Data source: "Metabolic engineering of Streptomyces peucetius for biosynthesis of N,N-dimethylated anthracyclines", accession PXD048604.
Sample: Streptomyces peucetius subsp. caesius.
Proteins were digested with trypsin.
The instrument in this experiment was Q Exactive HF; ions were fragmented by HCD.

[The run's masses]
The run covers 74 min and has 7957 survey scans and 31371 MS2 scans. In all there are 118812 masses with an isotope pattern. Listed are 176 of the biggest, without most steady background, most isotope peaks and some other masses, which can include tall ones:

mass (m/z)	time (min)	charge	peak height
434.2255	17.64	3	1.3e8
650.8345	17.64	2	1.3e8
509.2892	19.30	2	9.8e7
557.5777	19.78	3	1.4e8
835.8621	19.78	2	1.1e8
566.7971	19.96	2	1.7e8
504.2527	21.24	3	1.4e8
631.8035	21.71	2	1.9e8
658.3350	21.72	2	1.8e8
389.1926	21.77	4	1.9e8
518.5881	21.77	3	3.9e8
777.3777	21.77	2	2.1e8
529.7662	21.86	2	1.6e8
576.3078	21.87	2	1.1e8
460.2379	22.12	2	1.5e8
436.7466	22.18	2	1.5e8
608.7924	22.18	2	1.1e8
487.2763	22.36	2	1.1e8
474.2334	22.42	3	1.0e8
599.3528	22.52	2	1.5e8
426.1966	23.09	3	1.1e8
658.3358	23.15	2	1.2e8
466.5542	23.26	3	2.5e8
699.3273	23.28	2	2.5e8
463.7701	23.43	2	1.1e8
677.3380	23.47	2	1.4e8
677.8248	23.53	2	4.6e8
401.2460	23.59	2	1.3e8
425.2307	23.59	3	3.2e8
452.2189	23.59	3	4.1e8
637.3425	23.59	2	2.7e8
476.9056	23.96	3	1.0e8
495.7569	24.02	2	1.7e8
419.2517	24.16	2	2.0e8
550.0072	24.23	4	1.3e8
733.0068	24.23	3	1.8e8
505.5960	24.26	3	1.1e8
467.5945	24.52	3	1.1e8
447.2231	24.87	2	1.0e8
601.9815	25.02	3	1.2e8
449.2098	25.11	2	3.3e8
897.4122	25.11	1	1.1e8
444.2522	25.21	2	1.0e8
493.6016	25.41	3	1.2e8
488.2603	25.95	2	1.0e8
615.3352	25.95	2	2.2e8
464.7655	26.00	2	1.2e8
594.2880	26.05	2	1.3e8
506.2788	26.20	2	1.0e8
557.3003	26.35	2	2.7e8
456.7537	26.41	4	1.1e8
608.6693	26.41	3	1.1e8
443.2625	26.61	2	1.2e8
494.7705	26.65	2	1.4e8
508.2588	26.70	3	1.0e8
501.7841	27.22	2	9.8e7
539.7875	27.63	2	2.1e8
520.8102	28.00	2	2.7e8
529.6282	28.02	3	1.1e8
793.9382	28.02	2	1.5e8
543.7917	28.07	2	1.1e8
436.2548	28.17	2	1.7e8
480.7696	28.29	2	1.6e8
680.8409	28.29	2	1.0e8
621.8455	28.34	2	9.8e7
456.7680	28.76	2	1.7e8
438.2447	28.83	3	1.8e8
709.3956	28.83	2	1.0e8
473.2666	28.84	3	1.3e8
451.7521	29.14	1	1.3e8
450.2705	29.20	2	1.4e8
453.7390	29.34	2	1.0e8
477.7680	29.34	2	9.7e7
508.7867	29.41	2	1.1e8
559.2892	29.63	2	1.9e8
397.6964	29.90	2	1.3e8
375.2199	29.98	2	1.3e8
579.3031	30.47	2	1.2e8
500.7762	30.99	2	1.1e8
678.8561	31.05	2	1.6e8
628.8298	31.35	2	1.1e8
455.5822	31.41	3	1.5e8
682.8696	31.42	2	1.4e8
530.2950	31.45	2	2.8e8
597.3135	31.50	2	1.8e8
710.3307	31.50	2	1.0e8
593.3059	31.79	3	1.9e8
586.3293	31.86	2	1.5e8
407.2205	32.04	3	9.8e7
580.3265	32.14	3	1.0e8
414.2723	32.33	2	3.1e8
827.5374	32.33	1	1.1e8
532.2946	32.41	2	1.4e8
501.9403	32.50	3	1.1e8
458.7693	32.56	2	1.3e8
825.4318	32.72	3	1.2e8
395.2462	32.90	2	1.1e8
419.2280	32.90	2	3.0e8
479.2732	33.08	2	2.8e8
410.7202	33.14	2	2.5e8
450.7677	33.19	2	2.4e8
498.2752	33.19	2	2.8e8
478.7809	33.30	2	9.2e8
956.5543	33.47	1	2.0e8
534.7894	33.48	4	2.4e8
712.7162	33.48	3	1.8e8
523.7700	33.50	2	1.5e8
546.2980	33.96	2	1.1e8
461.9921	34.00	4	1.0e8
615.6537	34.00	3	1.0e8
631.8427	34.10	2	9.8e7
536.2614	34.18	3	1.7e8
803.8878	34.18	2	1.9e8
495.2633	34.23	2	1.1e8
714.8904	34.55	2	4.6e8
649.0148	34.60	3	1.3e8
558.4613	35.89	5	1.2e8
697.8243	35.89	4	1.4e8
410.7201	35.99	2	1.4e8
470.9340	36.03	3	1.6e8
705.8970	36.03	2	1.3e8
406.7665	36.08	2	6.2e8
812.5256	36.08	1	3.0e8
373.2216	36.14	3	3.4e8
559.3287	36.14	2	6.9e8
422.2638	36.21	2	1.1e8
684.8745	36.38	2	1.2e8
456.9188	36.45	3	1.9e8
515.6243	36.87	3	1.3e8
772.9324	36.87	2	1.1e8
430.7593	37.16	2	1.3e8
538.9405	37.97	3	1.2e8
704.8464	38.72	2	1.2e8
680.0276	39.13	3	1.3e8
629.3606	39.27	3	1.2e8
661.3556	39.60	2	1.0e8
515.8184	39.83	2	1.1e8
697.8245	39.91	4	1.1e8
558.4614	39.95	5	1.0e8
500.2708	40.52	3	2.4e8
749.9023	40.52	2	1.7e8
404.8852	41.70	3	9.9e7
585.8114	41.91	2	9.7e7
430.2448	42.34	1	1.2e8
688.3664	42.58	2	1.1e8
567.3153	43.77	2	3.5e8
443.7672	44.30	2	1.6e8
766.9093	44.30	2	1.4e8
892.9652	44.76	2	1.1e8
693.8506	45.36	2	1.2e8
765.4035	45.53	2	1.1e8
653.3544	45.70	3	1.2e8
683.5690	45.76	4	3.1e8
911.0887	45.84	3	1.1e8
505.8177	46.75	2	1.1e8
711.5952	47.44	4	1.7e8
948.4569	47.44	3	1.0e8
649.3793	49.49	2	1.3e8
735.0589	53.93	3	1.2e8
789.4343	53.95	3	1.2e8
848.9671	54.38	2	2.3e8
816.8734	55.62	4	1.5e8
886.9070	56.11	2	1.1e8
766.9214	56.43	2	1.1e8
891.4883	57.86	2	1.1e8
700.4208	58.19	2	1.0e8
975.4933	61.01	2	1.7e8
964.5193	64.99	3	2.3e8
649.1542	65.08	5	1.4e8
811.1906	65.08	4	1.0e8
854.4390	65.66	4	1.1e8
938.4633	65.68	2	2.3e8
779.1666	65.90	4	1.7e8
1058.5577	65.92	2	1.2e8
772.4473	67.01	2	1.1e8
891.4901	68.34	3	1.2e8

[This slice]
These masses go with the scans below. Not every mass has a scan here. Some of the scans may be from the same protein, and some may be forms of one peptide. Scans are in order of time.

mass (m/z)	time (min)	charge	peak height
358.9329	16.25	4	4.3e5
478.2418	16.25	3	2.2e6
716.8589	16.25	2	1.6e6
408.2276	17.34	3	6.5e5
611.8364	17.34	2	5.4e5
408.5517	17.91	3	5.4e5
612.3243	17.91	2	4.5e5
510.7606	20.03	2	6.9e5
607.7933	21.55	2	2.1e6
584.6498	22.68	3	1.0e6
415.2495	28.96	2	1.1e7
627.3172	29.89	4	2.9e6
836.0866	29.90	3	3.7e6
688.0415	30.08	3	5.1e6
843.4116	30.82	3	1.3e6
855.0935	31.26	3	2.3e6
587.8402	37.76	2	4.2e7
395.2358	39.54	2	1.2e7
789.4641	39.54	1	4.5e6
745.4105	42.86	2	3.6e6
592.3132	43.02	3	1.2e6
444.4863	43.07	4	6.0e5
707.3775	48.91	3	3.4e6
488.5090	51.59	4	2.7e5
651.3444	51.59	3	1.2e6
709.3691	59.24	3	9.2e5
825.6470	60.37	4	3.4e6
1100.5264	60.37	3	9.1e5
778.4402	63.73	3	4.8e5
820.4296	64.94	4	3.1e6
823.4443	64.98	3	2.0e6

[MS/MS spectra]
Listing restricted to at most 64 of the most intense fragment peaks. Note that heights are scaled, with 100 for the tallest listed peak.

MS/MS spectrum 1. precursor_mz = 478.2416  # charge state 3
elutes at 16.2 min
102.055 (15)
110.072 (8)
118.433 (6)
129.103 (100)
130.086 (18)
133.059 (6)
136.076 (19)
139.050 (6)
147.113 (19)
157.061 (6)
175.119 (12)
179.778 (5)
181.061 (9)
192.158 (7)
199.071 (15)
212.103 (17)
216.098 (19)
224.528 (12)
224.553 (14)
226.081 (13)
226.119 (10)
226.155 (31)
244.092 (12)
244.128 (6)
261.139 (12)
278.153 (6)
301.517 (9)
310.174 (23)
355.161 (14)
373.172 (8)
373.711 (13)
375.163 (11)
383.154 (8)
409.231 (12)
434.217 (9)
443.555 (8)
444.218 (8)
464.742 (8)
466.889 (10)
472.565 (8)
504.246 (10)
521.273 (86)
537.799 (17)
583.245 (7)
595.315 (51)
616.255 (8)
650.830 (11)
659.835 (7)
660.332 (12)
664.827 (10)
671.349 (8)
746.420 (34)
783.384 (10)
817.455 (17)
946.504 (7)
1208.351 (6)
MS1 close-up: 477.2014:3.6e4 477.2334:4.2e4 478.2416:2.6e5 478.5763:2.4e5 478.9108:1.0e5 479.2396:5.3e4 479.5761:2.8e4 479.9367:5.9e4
Assigned peaks:
mz,ion
147.113,y1
310.174,y2
521.273,y4
261.139,y4++
746.420,y6
373.711,y6++
817.455,y7
409.231,y7++
946.504,y8
537.799,y9++
595.315,y10++
659.835,y11++
244.092,b2
616.255,b5
129.103,y1-H2O
130.086,y1-NH3
504.246,y4-NH3
464.742,y8-H2O++
650.830,y11-H2O++
226.081,b2-H2O
216.098,a2
472.565,precursor-NH3+++
212.103,int(PN)
226.155,int(PK)
244.128,int(DK)
355.161,int(EDK-H2O)
373.172,int(EDK)
375.163,int(PNY)
102.055,Imm-E
136.076,Imm-Y
Proposed sequence: NEDKEAPKPNYK [99%]

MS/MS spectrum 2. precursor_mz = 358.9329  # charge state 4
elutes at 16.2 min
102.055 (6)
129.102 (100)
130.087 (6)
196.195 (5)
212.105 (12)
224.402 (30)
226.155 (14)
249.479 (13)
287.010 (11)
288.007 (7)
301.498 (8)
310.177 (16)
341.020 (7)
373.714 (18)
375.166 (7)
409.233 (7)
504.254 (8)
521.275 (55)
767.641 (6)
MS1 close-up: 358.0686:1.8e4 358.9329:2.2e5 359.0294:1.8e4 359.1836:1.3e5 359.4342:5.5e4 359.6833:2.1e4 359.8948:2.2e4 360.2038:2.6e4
Same neutral mass as scan 1, at another charge and at about the same time. Shared peaks include scan 1's y2, y4, y6++ and y7++.
Assigned peaks:
mz,ion
310.177,y2
521.275,y4
373.714,y6++
249.479,y6+++
409.233,y7++
129.102,y1-H2O
130.087,y1-NH3
375.166,int(PNY)
102.055,Imm-E
Proposed sequence: NEDKEAPKPNYK [90%]

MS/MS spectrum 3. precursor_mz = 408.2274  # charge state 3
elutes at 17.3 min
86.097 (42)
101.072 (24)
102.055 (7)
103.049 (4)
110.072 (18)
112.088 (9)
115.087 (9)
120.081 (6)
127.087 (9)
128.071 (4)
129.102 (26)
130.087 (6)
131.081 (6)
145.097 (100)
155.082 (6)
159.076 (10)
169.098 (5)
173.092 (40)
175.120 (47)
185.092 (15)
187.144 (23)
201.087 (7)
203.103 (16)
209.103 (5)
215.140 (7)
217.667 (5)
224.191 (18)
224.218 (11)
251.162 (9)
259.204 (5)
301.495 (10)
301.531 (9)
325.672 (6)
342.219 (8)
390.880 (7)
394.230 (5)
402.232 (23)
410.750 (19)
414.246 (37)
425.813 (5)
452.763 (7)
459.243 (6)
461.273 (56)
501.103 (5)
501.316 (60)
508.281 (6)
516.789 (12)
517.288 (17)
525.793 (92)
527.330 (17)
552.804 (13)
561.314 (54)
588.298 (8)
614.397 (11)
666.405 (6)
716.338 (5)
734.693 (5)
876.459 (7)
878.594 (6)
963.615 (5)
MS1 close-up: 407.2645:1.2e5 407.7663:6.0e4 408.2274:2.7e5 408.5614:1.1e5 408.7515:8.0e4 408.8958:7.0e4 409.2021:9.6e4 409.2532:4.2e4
Assigned peaks:
mz,ion
175.120,y1
414.246,y4
527.330,y5
342.219,y6++
410.750,y7++
461.273,y8++
525.793,y9++
561.314,y10++
173.092,b2
666.405,y6-NH3
402.232,y7-NH3++
452.763,y8-NH3++
516.789,y9-H2O++
517.288,y9-NH3++
552.804,y10-NH3++
155.082,b2-H2O
145.097,a2
169.098,int(PA)
201.087,int(AE)
86.097,Imm-L/I
102.055,Imm-E
110.072,Imm-H
112.088,Imm-R-NH3
Proposed sequence: TAETHRIPAAR [99%]

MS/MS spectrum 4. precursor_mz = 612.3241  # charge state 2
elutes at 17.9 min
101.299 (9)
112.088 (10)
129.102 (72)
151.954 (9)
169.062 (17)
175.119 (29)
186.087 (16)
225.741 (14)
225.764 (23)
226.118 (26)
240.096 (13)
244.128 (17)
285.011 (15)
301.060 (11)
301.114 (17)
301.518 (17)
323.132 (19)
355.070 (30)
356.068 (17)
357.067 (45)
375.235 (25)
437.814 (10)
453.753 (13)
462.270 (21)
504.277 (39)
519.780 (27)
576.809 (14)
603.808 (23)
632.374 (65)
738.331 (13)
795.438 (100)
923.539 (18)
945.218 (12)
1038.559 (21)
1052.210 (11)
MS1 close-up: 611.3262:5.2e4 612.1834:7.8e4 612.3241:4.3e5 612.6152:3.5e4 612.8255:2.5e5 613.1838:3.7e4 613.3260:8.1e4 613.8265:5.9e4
Assigned peaks:
mz,ion
175.119,y1
375.235,y3
504.277,y4
632.374,y5
795.438,y6
923.539,y7
462.270,y7++
1038.559,y8
519.780,y8++
576.809,y9++
186.087,b2
301.114,b3
453.753,y7-NH3++
169.062,b2-NH3
603.808,precursor-NH3++
244.128,int(DK)
112.088,Imm-R-NH3
Proposed sequence: ANDKYKELSR [99%]

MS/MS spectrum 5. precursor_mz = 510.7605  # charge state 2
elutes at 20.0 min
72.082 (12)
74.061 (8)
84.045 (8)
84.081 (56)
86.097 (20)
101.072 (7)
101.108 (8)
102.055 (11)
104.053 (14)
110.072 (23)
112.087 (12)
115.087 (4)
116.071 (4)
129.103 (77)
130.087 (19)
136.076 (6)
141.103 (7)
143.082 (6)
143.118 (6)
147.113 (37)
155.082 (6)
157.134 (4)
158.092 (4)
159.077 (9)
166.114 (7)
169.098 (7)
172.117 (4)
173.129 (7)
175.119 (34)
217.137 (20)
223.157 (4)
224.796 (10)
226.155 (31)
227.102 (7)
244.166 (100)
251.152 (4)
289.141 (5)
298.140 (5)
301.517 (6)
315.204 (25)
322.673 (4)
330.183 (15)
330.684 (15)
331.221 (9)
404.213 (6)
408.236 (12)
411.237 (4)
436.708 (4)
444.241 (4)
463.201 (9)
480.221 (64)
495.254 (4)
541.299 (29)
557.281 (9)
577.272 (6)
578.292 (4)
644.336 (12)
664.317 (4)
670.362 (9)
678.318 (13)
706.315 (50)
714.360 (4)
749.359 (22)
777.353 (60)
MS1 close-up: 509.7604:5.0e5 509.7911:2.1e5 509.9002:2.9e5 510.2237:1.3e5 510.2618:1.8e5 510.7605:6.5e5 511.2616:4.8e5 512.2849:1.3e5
Assigned peaks:
mz,ion
147.113,y1
244.166,y2
315.204,y3
444.241,y4
541.299,y5
480.221,b4
577.272,b5
289.141,b5++
706.315,b6
777.353,b7
129.103,y1-H2O
130.087,y1-NH3
226.155,y2-H2O
84.045,a1
678.318,a6
749.359,a7
141.103,int(AP-CO)
169.098,int(AP)
227.102,int(PE)
298.140,int(PEA)
84.081,Imm-K-NH3
101.072,Imm-Q
101.108,Imm-K
102.055,Imm-E
112.087,Imm-R-NH3
Proposed sequence: [Gln->pyro-Glu]-QPRDPEAPK [99%]
From: DUF3043 domain-containing protein (OGH68_09525, A0ABY6I6W0)

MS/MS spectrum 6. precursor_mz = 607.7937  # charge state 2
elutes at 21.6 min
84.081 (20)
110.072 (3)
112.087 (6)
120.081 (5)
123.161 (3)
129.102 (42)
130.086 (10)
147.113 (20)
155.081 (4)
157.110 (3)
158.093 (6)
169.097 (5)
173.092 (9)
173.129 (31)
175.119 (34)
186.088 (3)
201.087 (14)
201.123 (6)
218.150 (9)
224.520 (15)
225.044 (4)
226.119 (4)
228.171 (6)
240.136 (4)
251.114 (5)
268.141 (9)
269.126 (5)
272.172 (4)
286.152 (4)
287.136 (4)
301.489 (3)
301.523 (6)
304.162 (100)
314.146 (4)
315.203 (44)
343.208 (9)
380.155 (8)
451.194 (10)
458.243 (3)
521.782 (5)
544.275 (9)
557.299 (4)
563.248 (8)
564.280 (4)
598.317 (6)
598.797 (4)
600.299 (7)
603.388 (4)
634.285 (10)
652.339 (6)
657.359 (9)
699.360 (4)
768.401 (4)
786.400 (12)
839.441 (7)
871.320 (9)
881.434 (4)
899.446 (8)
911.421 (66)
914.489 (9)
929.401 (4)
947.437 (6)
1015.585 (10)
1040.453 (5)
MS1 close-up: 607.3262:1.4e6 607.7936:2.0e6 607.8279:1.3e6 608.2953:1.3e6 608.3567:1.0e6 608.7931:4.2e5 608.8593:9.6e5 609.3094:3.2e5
Assigned peaks:
mz,ion
175.119,y1
304.162,y2
563.248,y5
634.285,y6
947.437,y9
268.141,b2
652.339,b6
911.421,b9
1040.453,b10
157.110,y1-H2O
158.093,y1-NH3
286.152,y2-H2O
287.136,y2-NH3
251.114,b2-NH3
380.155,b3-NH3
451.194,b4-NH3
564.280,b5-NH3
598.797,precursor-H2O++
112.087,Imm-R-NH3
Proposed sequence: [Gln->pyro-Glu]-QREALASGDER [99%]
From: DUF3043 domain-containing protein (OGH68_09525, A0ABY6I6W0)
Probable co-eluting peptide: EAVKELGGDPAK, 2+, precursor 607.33. Ions: y1 147.113, b2 201.087, y2 218.150, y3 315.203, y6 544.275, y7 657.359, y8 786.400, b9 899.446, y9 914.489

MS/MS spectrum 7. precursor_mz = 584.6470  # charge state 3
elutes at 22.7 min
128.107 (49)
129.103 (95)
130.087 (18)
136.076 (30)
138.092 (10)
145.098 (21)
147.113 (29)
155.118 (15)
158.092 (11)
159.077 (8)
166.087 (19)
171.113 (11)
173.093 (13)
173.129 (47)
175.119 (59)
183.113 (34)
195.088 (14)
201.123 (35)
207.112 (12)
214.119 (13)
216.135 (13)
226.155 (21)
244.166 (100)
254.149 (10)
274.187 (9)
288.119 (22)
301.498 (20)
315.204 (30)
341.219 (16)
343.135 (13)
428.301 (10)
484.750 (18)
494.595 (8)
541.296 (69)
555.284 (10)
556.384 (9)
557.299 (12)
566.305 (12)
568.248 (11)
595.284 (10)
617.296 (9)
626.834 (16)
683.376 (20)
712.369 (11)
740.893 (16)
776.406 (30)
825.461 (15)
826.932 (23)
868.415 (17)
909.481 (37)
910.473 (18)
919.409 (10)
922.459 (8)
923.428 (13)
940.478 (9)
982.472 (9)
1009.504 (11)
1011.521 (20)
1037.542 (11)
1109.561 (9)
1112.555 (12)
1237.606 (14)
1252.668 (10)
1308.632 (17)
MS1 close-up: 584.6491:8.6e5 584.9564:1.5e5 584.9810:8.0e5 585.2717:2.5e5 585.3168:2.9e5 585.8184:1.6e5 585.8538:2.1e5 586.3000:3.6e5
Relative to scan 5, this peptide measures about 731.41 Da heavier. Shared peaks include that scan's y1, y2, y3 and y5.
Assigned peaks:
mz,ion
147.113,y1
244.166,y2
315.204,y3
541.296,y5
909.481,y8
1037.542,y9
1252.668,y11
626.834,y11++
683.376,y12++
740.893,y13++
776.406,y14++
826.932,y15++
201.123,b2
129.103,y1-H2O
130.087,y1-NH3
226.155,y2-H2O
183.113,b2-H2O
254.149,b3-H2O
173.129,a2
145.098,int(TA-CO)
173.093,int(TA)
216.135,int(SK)
288.119,int(TAD)
595.284,int(PRDPE)
Proposed sequence: VTADLSKQPRDPEAPK [99%]
From: DUF3043 domain-containing protein (OGH68_09525, A0ABY6I6W0)

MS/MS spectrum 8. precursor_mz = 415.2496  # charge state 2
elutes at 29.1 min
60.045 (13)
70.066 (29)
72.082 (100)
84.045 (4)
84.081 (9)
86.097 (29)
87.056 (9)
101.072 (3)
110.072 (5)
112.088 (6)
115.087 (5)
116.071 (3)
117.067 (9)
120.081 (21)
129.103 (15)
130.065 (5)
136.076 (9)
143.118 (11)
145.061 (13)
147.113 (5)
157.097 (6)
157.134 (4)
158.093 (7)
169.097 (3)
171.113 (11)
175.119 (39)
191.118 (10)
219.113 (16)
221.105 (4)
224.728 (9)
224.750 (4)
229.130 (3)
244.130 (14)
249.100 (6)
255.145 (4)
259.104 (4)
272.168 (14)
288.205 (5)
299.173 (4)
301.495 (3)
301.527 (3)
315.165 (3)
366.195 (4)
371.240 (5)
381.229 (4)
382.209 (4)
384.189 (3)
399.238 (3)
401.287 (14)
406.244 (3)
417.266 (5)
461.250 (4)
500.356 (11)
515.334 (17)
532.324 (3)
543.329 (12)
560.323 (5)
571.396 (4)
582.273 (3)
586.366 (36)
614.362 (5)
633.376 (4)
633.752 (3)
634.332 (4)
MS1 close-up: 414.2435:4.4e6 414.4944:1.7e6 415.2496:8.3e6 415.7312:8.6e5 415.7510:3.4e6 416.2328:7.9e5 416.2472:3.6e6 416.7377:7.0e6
Assigned peaks:
mz,ion
175.119,y1
288.205,y2
515.334,y4
586.366,y5
145.061,b2
244.130,b3
315.165,b4
158.093,y1-NH3
399.238,y3-NH3
60.045,a1
117.067,a2
406.244,precursor-H2O++
129.103,int(GV-CO)
143.118,int(VA-CO)
157.097,int(GV)
171.113,int(VA)
299.173,int(AVQ)
72.082,Imm-V
84.045,Imm-Q-NH3
86.097,Imm-L/I
101.072,Imm-Q
112.088,Imm-R-NH3
Proposed sequence: SGVAVQLR [50%]; SGNAVLLR [5%]
The fragments do not clearly separate these candidates.

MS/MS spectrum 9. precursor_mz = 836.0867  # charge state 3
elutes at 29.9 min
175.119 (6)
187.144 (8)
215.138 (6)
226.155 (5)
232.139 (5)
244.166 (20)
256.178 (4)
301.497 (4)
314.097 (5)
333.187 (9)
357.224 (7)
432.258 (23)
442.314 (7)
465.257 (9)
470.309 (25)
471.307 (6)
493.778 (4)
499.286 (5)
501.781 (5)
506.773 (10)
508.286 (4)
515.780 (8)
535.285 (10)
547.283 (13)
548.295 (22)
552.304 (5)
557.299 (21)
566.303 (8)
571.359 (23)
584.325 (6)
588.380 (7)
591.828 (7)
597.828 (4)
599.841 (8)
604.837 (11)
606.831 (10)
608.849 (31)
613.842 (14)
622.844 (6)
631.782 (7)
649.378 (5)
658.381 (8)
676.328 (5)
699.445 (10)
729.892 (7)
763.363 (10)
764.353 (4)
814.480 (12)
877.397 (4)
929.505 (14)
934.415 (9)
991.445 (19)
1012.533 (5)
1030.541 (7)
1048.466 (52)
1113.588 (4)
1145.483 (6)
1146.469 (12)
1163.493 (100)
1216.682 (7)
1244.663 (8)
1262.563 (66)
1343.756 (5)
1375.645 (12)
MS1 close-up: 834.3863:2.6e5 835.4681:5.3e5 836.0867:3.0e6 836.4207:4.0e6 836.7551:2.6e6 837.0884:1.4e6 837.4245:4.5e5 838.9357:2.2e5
Assigned peaks:
mz,ion
175.119,y1
232.139,y2
333.187,y3
432.258,y4
547.283,y5
676.328,y6
763.363,y7
877.397,y8
934.415,y9
991.445,y10
1048.466,y11
1163.493,y12
1262.563,y13
631.782,y13++
1375.645,y14
256.178,b2
357.224,b3
470.309,b4
571.359,b5
699.445,b6
814.480,b7
929.505,b8
465.257,b8++
1030.541,b9
515.780,b9++
566.303,b10++
622.844,b11++
1343.756,b12
729.892,b13++
1145.483,y12-H2O
1146.469,y12-NH3
1012.533,b9-H2O
506.773,b9-H2O++
1113.588,b10-H2O
557.299,b10-H2O++
613.842,b11-H2O++
442.314,a4
187.144,int(TI-CO)
215.138,int(TI)
Proposed sequence: RVTITKDDTTIVDGGGNSEDVTGR [99%]

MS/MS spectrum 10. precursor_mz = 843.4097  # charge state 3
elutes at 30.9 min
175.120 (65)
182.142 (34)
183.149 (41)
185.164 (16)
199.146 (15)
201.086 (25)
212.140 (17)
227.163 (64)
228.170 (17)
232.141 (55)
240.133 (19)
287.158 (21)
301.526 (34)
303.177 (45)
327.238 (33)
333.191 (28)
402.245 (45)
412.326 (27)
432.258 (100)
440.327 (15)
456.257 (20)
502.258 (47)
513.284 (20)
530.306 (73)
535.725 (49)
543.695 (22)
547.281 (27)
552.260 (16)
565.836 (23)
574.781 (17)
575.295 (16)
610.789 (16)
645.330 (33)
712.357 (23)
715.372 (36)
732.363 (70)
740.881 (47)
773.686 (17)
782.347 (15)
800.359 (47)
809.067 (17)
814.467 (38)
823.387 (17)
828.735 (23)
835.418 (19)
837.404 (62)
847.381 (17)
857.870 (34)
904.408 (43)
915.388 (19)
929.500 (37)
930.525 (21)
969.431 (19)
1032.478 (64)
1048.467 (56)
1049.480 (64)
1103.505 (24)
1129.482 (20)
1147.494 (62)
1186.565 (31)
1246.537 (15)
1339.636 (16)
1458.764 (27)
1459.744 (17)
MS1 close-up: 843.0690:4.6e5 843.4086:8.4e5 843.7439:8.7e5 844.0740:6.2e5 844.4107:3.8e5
Assigned peaks:
mz,ion
175.120,y1
232.141,y2
333.191,y3
432.258,y4
547.281,y5
1048.467,y11
800.359,y16++
857.870,y17++
915.388,y18++
1186.565,y23++
814.467,b7
929.500,b8
740.881,b13++
456.257,b8-H2O++
732.363,b13-NH3++
837.404,precursor-H2O+++
Proposed sequence: RVTITKDDTTIVDGGGNSEDVTGR with a sodium ion in place of a proton (+21.982 Da) (unlocalised) [40%]

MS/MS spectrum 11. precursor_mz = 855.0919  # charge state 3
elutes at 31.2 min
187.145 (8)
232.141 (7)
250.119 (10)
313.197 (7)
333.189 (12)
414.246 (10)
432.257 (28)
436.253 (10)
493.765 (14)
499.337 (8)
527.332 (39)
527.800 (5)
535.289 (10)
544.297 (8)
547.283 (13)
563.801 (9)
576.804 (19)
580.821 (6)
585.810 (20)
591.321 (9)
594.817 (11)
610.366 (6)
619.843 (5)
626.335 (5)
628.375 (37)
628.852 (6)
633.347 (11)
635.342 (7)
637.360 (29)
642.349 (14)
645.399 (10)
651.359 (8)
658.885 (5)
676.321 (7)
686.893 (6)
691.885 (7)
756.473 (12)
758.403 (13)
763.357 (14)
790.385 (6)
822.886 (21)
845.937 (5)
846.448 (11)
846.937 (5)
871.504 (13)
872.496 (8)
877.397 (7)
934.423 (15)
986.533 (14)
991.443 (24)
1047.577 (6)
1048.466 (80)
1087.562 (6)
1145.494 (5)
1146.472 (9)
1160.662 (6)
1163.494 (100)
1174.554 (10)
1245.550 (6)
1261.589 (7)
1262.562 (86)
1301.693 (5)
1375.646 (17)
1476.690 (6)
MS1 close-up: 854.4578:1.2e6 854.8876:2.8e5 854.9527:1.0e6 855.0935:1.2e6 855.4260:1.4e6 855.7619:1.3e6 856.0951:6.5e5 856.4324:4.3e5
Compared with scan 9, this peptide measures about 57.02 Da heavier. Shared peaks include scan 9's y7, y8, y9, y10, y11, y12, y13 and y14. Shifted by that mass: scan 9's b2 to 313.197, b3 to 414.246, b4 to 527.332, b5 to 628.375, b6 to 756.473.
Assigned peaks:
mz,ion
232.141,y2
333.189,y3
432.257,y4
547.283,y5
676.321,y6
763.357,y7
877.397,y8
934.423,y9
991.443,y10
1048.466,y11
1163.494,y12
1262.562,y13
1375.646,y14
1476.690,y15
313.197,b2
414.246,b3
527.332,b4
628.375,b5
756.473,b6
871.504,b7
436.253,b7++
986.533,b8
493.765,b8++
1087.562,b9
544.297,b9++
594.817,b10++
1301.693,b11
651.359,b11++
758.403,b13++
1145.494,y12-H2O
1146.472,y12-NH3
1245.550,y13-NH3
610.366,b5-H2O
535.289,b9-H2O++
585.810,b10-H2O++
642.349,b11-H2O++
691.885,b12-H2O++
499.337,a4
Proposed sequence: [Carbamidomethyl]-RVTITKDDTTIVDGGGNSEDVTGR [75%]

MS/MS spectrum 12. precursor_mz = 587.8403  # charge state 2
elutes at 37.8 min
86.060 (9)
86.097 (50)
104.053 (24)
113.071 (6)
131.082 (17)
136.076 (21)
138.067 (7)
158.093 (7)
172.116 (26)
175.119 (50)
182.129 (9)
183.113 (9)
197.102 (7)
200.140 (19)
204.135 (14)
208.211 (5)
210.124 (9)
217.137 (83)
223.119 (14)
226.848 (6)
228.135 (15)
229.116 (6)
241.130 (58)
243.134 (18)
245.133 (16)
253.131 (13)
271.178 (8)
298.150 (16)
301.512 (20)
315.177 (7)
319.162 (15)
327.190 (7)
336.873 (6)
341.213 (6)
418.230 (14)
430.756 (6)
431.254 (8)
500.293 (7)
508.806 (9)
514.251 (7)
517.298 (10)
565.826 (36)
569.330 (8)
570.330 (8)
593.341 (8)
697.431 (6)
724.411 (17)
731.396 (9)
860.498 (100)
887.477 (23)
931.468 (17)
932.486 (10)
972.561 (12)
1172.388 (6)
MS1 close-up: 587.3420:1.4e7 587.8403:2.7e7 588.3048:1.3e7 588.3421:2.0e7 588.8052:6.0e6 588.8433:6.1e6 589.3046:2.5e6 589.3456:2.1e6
Assigned peaks:
mz,ion
175.119,y1
593.341,y5
860.498,y8
430.756,y8++
508.806,y9++
315.177,b2
327.190,b6++
724.411,b7
887.477,b8
158.093,y1-NH3
271.178,y2-NH3
500.293,y9-NH3++
298.150,b2-NH3
131.082,a1
86.097,Imm-L/I
136.076,Imm-Y
Proposed sequence: [Carbamidomethyl]-TRPGLAAYLR [80%]

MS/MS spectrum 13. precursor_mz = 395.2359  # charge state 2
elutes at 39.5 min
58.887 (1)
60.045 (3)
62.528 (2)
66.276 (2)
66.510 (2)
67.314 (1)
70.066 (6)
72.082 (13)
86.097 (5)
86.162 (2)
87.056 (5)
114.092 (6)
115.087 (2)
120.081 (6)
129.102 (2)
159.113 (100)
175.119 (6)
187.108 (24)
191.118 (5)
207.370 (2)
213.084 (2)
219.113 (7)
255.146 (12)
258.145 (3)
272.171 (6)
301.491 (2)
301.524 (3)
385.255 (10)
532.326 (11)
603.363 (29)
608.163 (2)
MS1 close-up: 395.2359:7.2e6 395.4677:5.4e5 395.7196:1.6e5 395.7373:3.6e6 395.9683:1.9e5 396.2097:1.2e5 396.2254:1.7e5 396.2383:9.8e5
Assigned peaks:
mz,ion
175.119,y1
272.171,y2
385.255,y3
532.326,y4
603.363,y5
187.108,b2
258.145,b3
255.146,y2-NH3
60.045,a1
159.113,a2
191.118,int(AF-CO)
219.113,int(AF)
70.066,Imm-P
72.082,Imm-V
86.097,Imm-L/I
120.081,Imm-F
Proposed sequence: SVAFLPR [99%]

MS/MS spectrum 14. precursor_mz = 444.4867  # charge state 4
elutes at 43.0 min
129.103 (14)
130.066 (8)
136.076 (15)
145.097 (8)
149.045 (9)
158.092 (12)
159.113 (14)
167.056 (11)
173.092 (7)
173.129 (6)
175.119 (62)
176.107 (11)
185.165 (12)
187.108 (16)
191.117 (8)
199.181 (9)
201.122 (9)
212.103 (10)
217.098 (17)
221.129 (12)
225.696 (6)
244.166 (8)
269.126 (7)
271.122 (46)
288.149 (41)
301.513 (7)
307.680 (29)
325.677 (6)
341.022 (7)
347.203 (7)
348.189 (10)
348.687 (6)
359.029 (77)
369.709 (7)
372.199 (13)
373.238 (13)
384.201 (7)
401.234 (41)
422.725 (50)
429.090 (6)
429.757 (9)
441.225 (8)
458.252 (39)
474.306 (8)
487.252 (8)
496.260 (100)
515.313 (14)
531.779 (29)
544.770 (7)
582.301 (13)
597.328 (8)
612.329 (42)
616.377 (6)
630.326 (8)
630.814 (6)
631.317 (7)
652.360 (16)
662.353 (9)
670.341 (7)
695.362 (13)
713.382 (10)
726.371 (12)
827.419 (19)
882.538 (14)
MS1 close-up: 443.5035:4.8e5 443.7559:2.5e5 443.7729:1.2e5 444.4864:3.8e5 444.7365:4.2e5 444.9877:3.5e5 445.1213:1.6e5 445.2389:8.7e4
Assigned peaks:
mz,ion
175.119,y1
458.252,y3
307.680,y4++
372.199,y5++
422.725,y6++
496.260,y7++
531.779,y8++
582.301,y9++
288.149,b2
401.234,b3
201.122,b3++
612.329,b5
713.382,b6
158.092,y1-NH3
441.225,y3-NH3
597.328,y4-NH3
726.371,y5-NH3
827.419,y6-NH3
487.252,y7-H2O++
630.814,y10-NH3++
271.122,b2-NH3
695.362,b6-H2O
348.189,b6-H2O++
373.238,a3
145.097,int(TA-CO)
173.092,int(TA)
212.103,int(PN)
631.317,y10-NH3++ isotope
Proposed sequence: MRLPNTAFTERPWR [99%]

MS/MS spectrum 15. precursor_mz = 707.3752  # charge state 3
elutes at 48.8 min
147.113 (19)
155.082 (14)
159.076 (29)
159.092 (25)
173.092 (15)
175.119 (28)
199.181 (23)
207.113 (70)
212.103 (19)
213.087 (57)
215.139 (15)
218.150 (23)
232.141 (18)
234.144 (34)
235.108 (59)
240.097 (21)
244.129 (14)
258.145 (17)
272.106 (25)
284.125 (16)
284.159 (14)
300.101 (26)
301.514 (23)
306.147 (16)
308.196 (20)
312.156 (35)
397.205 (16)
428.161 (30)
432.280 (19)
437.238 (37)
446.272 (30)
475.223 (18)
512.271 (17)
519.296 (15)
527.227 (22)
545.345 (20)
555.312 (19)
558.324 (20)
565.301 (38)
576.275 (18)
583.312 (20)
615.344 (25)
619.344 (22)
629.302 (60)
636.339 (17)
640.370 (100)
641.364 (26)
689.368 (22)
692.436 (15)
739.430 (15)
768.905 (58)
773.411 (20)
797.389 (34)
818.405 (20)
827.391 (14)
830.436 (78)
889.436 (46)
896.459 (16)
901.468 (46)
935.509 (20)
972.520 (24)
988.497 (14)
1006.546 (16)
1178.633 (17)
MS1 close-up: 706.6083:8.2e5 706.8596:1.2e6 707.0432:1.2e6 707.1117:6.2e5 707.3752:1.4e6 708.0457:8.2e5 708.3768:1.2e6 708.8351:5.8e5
Assigned peaks:
mz,ion
147.113,y1
234.144,y2
558.324,y5
615.344,y6
773.411,y8
830.436,y9
901.468,y10
972.520,y11
768.905,y16++
159.076,b2
583.312,b6
565.301,b6-H2O
555.312,a6
308.196,int(PPI)
312.156,int(PDV)
397.205,int(ALPD)
437.238,int(PPIE)
619.344,int(PDVPPI)
Proposed sequence: SALPDVPPIEQAAGGTGPNLSK with an M+1 precursor [90%]

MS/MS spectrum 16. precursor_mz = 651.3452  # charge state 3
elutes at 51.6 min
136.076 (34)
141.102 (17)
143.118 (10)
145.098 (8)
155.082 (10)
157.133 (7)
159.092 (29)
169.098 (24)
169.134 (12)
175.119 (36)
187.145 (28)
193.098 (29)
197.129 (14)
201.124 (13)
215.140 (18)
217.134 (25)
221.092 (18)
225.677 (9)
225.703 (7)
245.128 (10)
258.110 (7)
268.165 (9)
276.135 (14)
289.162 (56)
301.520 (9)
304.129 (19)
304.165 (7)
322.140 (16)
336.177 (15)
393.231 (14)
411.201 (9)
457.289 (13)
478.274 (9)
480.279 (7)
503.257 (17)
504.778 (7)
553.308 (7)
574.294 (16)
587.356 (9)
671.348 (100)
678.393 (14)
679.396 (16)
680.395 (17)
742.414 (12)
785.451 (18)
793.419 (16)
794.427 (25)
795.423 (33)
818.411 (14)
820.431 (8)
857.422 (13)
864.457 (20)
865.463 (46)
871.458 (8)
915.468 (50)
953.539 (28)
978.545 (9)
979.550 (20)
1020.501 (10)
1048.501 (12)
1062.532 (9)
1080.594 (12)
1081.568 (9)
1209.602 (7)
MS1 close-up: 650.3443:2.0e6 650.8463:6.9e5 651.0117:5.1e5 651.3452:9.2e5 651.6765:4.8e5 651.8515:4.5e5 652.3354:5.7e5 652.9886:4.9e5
Assigned peaks:
mz,ion
175.119,y1
289.162,y3
503.257,y5
574.294,y6
671.348,y7
336.177,y7++
818.411,y8
915.468,y9
1062.532,y10
1209.602,y11
742.414,b7
141.102,b3-H2O++
871.458,b8-H2O
268.165,int(PAV)
Proposed sequence: KLGEDAKFFPFPAVDGGR with an M+1 precursor [99%]

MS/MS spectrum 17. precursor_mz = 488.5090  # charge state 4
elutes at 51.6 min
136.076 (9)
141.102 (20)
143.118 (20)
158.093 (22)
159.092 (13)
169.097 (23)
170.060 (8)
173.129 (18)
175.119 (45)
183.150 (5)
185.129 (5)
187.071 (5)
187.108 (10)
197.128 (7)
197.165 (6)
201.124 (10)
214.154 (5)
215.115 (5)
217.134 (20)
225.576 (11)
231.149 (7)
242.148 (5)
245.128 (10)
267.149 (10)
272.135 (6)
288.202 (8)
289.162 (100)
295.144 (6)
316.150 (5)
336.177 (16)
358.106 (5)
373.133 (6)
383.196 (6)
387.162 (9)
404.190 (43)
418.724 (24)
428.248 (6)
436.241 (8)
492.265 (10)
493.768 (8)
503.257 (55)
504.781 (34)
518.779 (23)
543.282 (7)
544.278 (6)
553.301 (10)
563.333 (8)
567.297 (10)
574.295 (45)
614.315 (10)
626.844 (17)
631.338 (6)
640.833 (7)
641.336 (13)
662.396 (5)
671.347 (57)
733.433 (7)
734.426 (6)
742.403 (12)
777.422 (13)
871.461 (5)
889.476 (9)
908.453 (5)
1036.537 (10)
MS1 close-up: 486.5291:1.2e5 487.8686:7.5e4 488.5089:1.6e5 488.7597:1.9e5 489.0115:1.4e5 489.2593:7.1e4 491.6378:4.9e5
Assigned peaks:
mz,ion
175.119,y1
289.162,y3
404.190,y4
503.257,y5
574.295,y6
671.347,y7
336.177,y7++
428.248,b4
543.282,b5
614.315,b6
742.403,b7
889.476,b8
1036.537,b9
518.779,b9++
567.297,b10++
640.833,b11++
158.093,y1-NH3
215.115,y2-NH3
272.135,y3-NH3
387.162,y4-NH3
141.102,b3-H2O++
871.461,b8-H2O
436.241,b8-H2O++
169.097,int(PA)
187.071,int(GE)
217.134,int(FP-CO)
245.128,int(FP)
267.149,int(FF-CO)
295.144,int(FF)
373.133,int(GEDA)
383.196,int(PAVD)
Proposed sequence: KLGEDAKFFPFPAVDGGR [99%]

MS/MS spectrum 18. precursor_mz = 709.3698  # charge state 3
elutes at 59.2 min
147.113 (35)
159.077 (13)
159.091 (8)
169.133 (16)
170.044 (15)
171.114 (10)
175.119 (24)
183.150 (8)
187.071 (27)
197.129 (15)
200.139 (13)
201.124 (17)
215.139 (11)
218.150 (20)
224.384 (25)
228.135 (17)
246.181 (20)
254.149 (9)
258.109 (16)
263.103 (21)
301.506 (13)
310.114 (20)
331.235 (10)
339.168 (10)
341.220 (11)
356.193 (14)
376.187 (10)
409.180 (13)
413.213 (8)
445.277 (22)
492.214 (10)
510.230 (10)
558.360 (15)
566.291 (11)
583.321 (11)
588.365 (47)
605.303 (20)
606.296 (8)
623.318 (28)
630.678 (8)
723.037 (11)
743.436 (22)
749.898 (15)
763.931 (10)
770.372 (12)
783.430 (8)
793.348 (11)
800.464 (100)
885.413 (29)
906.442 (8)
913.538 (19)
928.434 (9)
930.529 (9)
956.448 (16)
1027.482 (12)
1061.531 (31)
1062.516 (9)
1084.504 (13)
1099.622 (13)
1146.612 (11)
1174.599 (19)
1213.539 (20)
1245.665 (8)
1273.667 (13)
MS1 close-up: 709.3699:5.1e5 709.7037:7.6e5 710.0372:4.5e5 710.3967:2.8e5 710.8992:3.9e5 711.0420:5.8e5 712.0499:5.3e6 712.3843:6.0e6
Assigned peaks:
mz,ion
147.113,y1
218.150,y2
331.235,y3
445.277,y4
558.360,y5
743.436,y7
800.464,y8
913.538,y9
1099.622,y11
310.114,b3
409.180,b4
510.230,b5
623.318,b6
770.372,b7
885.413,b8
956.448,b9
1027.482,b10
1084.504,b11
1213.539,b12
200.139,y2-H2O
201.124,y2-NH3
783.430,y8-NH3
492.214,b5-H2O
605.303,b6-H2O
159.077,int(DA-CO)
171.114,int(IG)
187.071,int(DA)
197.129,int(TL-H2O)
215.139,int(TL)
228.135,int(LN)
258.109,int(DAA)
263.103,int(FD)
341.220,int(LNI)
356.193,int(QLN)
376.187,int(LFD)
413.213,int(GQLN)
Proposed sequence: GHDVTLFDAAGEIGGQLNIAK [99%]

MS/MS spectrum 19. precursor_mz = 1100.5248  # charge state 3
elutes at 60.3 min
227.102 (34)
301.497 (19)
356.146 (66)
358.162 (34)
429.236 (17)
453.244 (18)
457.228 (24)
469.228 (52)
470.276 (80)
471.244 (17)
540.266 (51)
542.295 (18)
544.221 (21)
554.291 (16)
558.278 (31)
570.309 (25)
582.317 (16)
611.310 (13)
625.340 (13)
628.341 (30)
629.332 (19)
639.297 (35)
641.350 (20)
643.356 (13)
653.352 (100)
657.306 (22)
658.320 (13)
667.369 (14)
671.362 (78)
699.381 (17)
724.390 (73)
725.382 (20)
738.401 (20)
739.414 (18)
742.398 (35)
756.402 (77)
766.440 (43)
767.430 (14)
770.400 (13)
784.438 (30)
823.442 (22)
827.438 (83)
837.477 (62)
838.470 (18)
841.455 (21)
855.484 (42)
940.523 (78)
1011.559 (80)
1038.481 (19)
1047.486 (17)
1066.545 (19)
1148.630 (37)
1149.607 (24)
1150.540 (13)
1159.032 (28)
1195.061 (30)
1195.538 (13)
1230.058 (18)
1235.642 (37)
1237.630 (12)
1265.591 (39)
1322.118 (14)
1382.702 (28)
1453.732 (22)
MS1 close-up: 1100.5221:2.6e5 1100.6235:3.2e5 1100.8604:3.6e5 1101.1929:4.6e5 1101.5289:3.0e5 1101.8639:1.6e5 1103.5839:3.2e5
Assigned peaks:
mz,ion
470.276,y4
628.341,y6
699.381,y7
756.402,y8
827.438,y9
940.523,y10
1011.559,y11
1148.630,y12
1235.642,y13
1382.702,y14
1453.732,y15
1159.032,y22++
1230.058,y24++
1265.591,y25++
1322.118,y26++
544.221,b5
657.306,b6
770.400,b7
453.244,y4-NH3
554.291,y5-NH3
611.310,y6-NH3
738.401,y8-H2O
1038.481,y20-NH3++
1150.540,y22-NH3++
639.297,b6-H2O
742.398,a7
227.102,int(PE)
356.146,int(PEE)
469.228,int(PEEL)
582.317,int(PEELI)
653.352,int(PEELIA)
Proposed sequence: TSPEELIAAAHSSC[Carbamidomethyl]FNMAFSHALAGAGTPPTR [99%]

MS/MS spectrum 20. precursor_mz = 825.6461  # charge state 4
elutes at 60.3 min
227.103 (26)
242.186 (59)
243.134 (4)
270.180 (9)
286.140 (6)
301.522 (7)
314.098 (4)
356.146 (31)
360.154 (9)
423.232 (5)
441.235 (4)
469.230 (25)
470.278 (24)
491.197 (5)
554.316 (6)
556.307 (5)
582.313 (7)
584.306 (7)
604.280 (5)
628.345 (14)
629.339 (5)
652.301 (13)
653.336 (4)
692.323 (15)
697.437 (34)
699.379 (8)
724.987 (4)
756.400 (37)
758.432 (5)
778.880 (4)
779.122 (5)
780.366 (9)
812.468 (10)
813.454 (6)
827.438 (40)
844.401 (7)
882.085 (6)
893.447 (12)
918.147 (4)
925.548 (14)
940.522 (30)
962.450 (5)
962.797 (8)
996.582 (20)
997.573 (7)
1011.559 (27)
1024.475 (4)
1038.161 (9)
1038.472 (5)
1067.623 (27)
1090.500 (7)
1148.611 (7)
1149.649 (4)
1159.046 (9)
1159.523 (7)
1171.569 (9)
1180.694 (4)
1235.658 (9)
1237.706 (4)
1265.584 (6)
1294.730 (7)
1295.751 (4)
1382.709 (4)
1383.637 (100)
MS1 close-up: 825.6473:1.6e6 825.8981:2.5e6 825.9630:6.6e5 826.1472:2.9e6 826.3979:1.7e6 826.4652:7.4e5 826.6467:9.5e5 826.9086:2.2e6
The same neutral mass as scan 19, in a different charge state and at about the same time. The peaks in common include that scan's y9, y10, y11, y12, y13, y14, y22++ and y25++.
Assigned peaks:
mz,ion
470.278,y4
628.345,y6
699.379,y7
756.400,y8
827.438,y9
940.522,y10
1011.559,y11
1148.611,y12
1235.658,y13
1382.709,y14
1090.500,y21++
1159.046,y22++
1265.584,y25++
962.450,y28+++
286.140,b3
1038.472,y20-NH3++
356.146,int(PEE)
469.230,int(PEEL)
582.313,int(PEELI)
Proposed sequence: TSPEELIAAAHSSC[Carbamidomethyl]FNMAFSHALAGAGTPPTR [90%]

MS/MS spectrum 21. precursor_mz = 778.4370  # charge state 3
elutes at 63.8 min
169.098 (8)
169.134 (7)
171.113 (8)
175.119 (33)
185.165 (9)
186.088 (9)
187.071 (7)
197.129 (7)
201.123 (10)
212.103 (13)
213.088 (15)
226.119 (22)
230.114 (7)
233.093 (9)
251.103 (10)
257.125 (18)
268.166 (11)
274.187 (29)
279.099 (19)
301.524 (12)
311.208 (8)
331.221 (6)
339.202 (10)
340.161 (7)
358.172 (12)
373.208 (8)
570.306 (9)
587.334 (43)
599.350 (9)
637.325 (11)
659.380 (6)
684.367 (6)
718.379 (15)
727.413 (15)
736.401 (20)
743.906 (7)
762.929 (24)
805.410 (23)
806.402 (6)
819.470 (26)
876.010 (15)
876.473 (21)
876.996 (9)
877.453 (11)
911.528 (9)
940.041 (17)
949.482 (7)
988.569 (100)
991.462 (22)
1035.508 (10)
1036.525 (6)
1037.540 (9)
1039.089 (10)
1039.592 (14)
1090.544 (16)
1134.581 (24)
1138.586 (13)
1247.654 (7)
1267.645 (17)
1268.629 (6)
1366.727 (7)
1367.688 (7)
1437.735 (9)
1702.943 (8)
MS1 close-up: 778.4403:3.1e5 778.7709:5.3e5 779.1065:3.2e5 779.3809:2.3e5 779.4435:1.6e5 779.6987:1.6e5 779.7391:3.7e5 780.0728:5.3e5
Assigned peaks:
mz,ion
175.119,y1
274.187,y2
599.350,y5
727.413,y14++
762.929,y15++
819.470,y16++
876.010,y17++
911.528,y18++
940.041,y19++
988.569,y20++
1039.089,y21++
257.125,b3
358.172,b4
340.161,b4-H2O
226.119,int(PGA)
339.202,int(PGAL)
1039.592,y21++ isotope
Proposed sequence: AGQTPGALLASGLAAVAERPVEVR [90%]
From: SGNH/GDSL hydrolase family protein (OGH68_14160, A0ABY6IHM2)

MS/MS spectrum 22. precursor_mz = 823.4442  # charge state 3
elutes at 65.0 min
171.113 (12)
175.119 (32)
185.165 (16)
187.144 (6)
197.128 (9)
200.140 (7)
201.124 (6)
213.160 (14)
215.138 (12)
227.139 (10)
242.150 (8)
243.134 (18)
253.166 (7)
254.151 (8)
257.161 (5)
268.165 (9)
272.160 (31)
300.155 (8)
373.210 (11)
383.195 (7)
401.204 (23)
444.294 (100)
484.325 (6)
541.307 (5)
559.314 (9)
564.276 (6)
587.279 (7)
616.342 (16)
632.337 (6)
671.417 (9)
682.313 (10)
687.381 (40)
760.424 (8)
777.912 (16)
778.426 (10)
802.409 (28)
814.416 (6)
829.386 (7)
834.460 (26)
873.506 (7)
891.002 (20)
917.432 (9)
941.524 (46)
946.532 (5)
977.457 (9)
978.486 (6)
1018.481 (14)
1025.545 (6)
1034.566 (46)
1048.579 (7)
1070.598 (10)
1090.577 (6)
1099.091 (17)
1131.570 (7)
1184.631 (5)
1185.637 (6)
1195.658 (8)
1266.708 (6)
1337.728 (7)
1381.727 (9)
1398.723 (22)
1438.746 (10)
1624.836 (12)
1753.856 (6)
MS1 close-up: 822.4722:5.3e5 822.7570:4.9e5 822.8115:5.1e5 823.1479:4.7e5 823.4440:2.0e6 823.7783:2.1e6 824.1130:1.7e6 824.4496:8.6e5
Assigned peaks:
mz,ion
175.119,y1
444.294,y4
559.314,y5
616.342,y6
687.381,y7
802.409,y8
917.432,y9
1018.481,y10
1131.570,y11
1398.723,y14
777.912,y15++
834.460,y16++
891.002,y17++
941.524,y18++
1034.566,y19++
1099.091,y20++
272.160,b3
401.204,b4
587.279,b5
1070.598,b9
257.161,y2-NH3
1090.577,y20-NH3++
254.151,b3-H2O
383.195,b4-H2O
373.210,a4
171.113,int(GL)
185.165,int(LV-CO)
187.144,int(TI-CO)
197.128,int(TI-H2O)
213.160,int(LV)
215.138,int(TI)
243.134,int(LE)
268.165,int(PGI)
300.155,int(GLE)
484.325,int(TILR)
Proposed sequence: TGLEWTILRPGILTDDAGN[Deamidated]GLVR [98%]

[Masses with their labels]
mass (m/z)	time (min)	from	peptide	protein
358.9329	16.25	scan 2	NEDKEAPKPNYK	-
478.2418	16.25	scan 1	NEDKEAPKPNYK	-
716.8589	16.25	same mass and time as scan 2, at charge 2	NEDKEAPKPNYK	-
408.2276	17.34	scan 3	TAETHRIPAAR	-
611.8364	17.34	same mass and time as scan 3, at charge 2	TAETHRIPAAR	-
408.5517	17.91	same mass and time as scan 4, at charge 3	ANDKYKELSR	-
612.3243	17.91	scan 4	ANDKYKELSR	-
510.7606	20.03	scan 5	[Gln->pyro-Glu]-QPRDPEAPK	DUF3043 domain-containing protein (A0ABY6I6W0)
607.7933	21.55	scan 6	[Gln->pyro-Glu]-QREALASGDER	DUF3043 domain-containing protein (A0ABY6I6W0)
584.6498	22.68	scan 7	VTADLSKQPRDPEAPK	DUF3043 domain-containing protein (A0ABY6I6W0)
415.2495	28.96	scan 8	SGVAVQLR (uncertain)	-
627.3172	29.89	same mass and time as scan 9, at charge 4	RVTITKDDTTIVDGGGNSEDVTGR	-
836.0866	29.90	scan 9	RVTITKDDTTIVDGGGNSEDVTGR	-
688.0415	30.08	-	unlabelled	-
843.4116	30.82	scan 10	RVTITKDDTTIVDGGGNSEDVTGR plus a sodium ion in place of a proton (+21.982 Da), site not determined (only a guess)	-
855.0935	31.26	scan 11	[Carbamidomethyl]-RVTITKDDTTIVDGGGNSEDVTGR (uncertain)	-
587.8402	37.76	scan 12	[Carbamidomethyl]-TRPGLAAYLR (uncertain)	-
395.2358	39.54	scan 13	SVAFLPR	-
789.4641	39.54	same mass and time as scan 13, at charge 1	SVAFLPR	-
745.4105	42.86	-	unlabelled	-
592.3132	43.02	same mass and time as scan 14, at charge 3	MRLPNTAFTERPWR	-
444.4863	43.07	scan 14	MRLPNTAFTERPWR	-
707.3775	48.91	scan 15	SALPDVPPIEQAAGGTGPNLSK with an M+1 precursor	-
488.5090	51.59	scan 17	KLGEDAKFFPFPAVDGGR	-
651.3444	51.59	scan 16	KLGEDAKFFPFPAVDGGR with an M+1 precursor	-
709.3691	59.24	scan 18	GHDVTLFDAAGEIGGQLNIAK	-
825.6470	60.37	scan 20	TSPEELIAAAHSSC[Carbamidomethyl]FNMAFSHALAGAGTPPTR	-
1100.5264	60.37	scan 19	TSPEELIAAAHSSC[Carbamidomethyl]FNMAFSHALAGAGTPPTR	-
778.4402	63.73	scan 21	AGQTPGALLASGLAAVAERPVEVR	SGNH/GDSL hydrolase family protein (A0ABY6IHM2)
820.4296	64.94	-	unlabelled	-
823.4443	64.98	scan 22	TGLEWTILRPGILTDDAGN[Deamidated]GLVR	-

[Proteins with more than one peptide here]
- Scans 5, 6 and 7: 3 peptides of DUF3043 domain-containing protein (OGH68_09525, A0ABY6I6W0). These scans cover residues 16-31 and 74-84 of its 199 residues.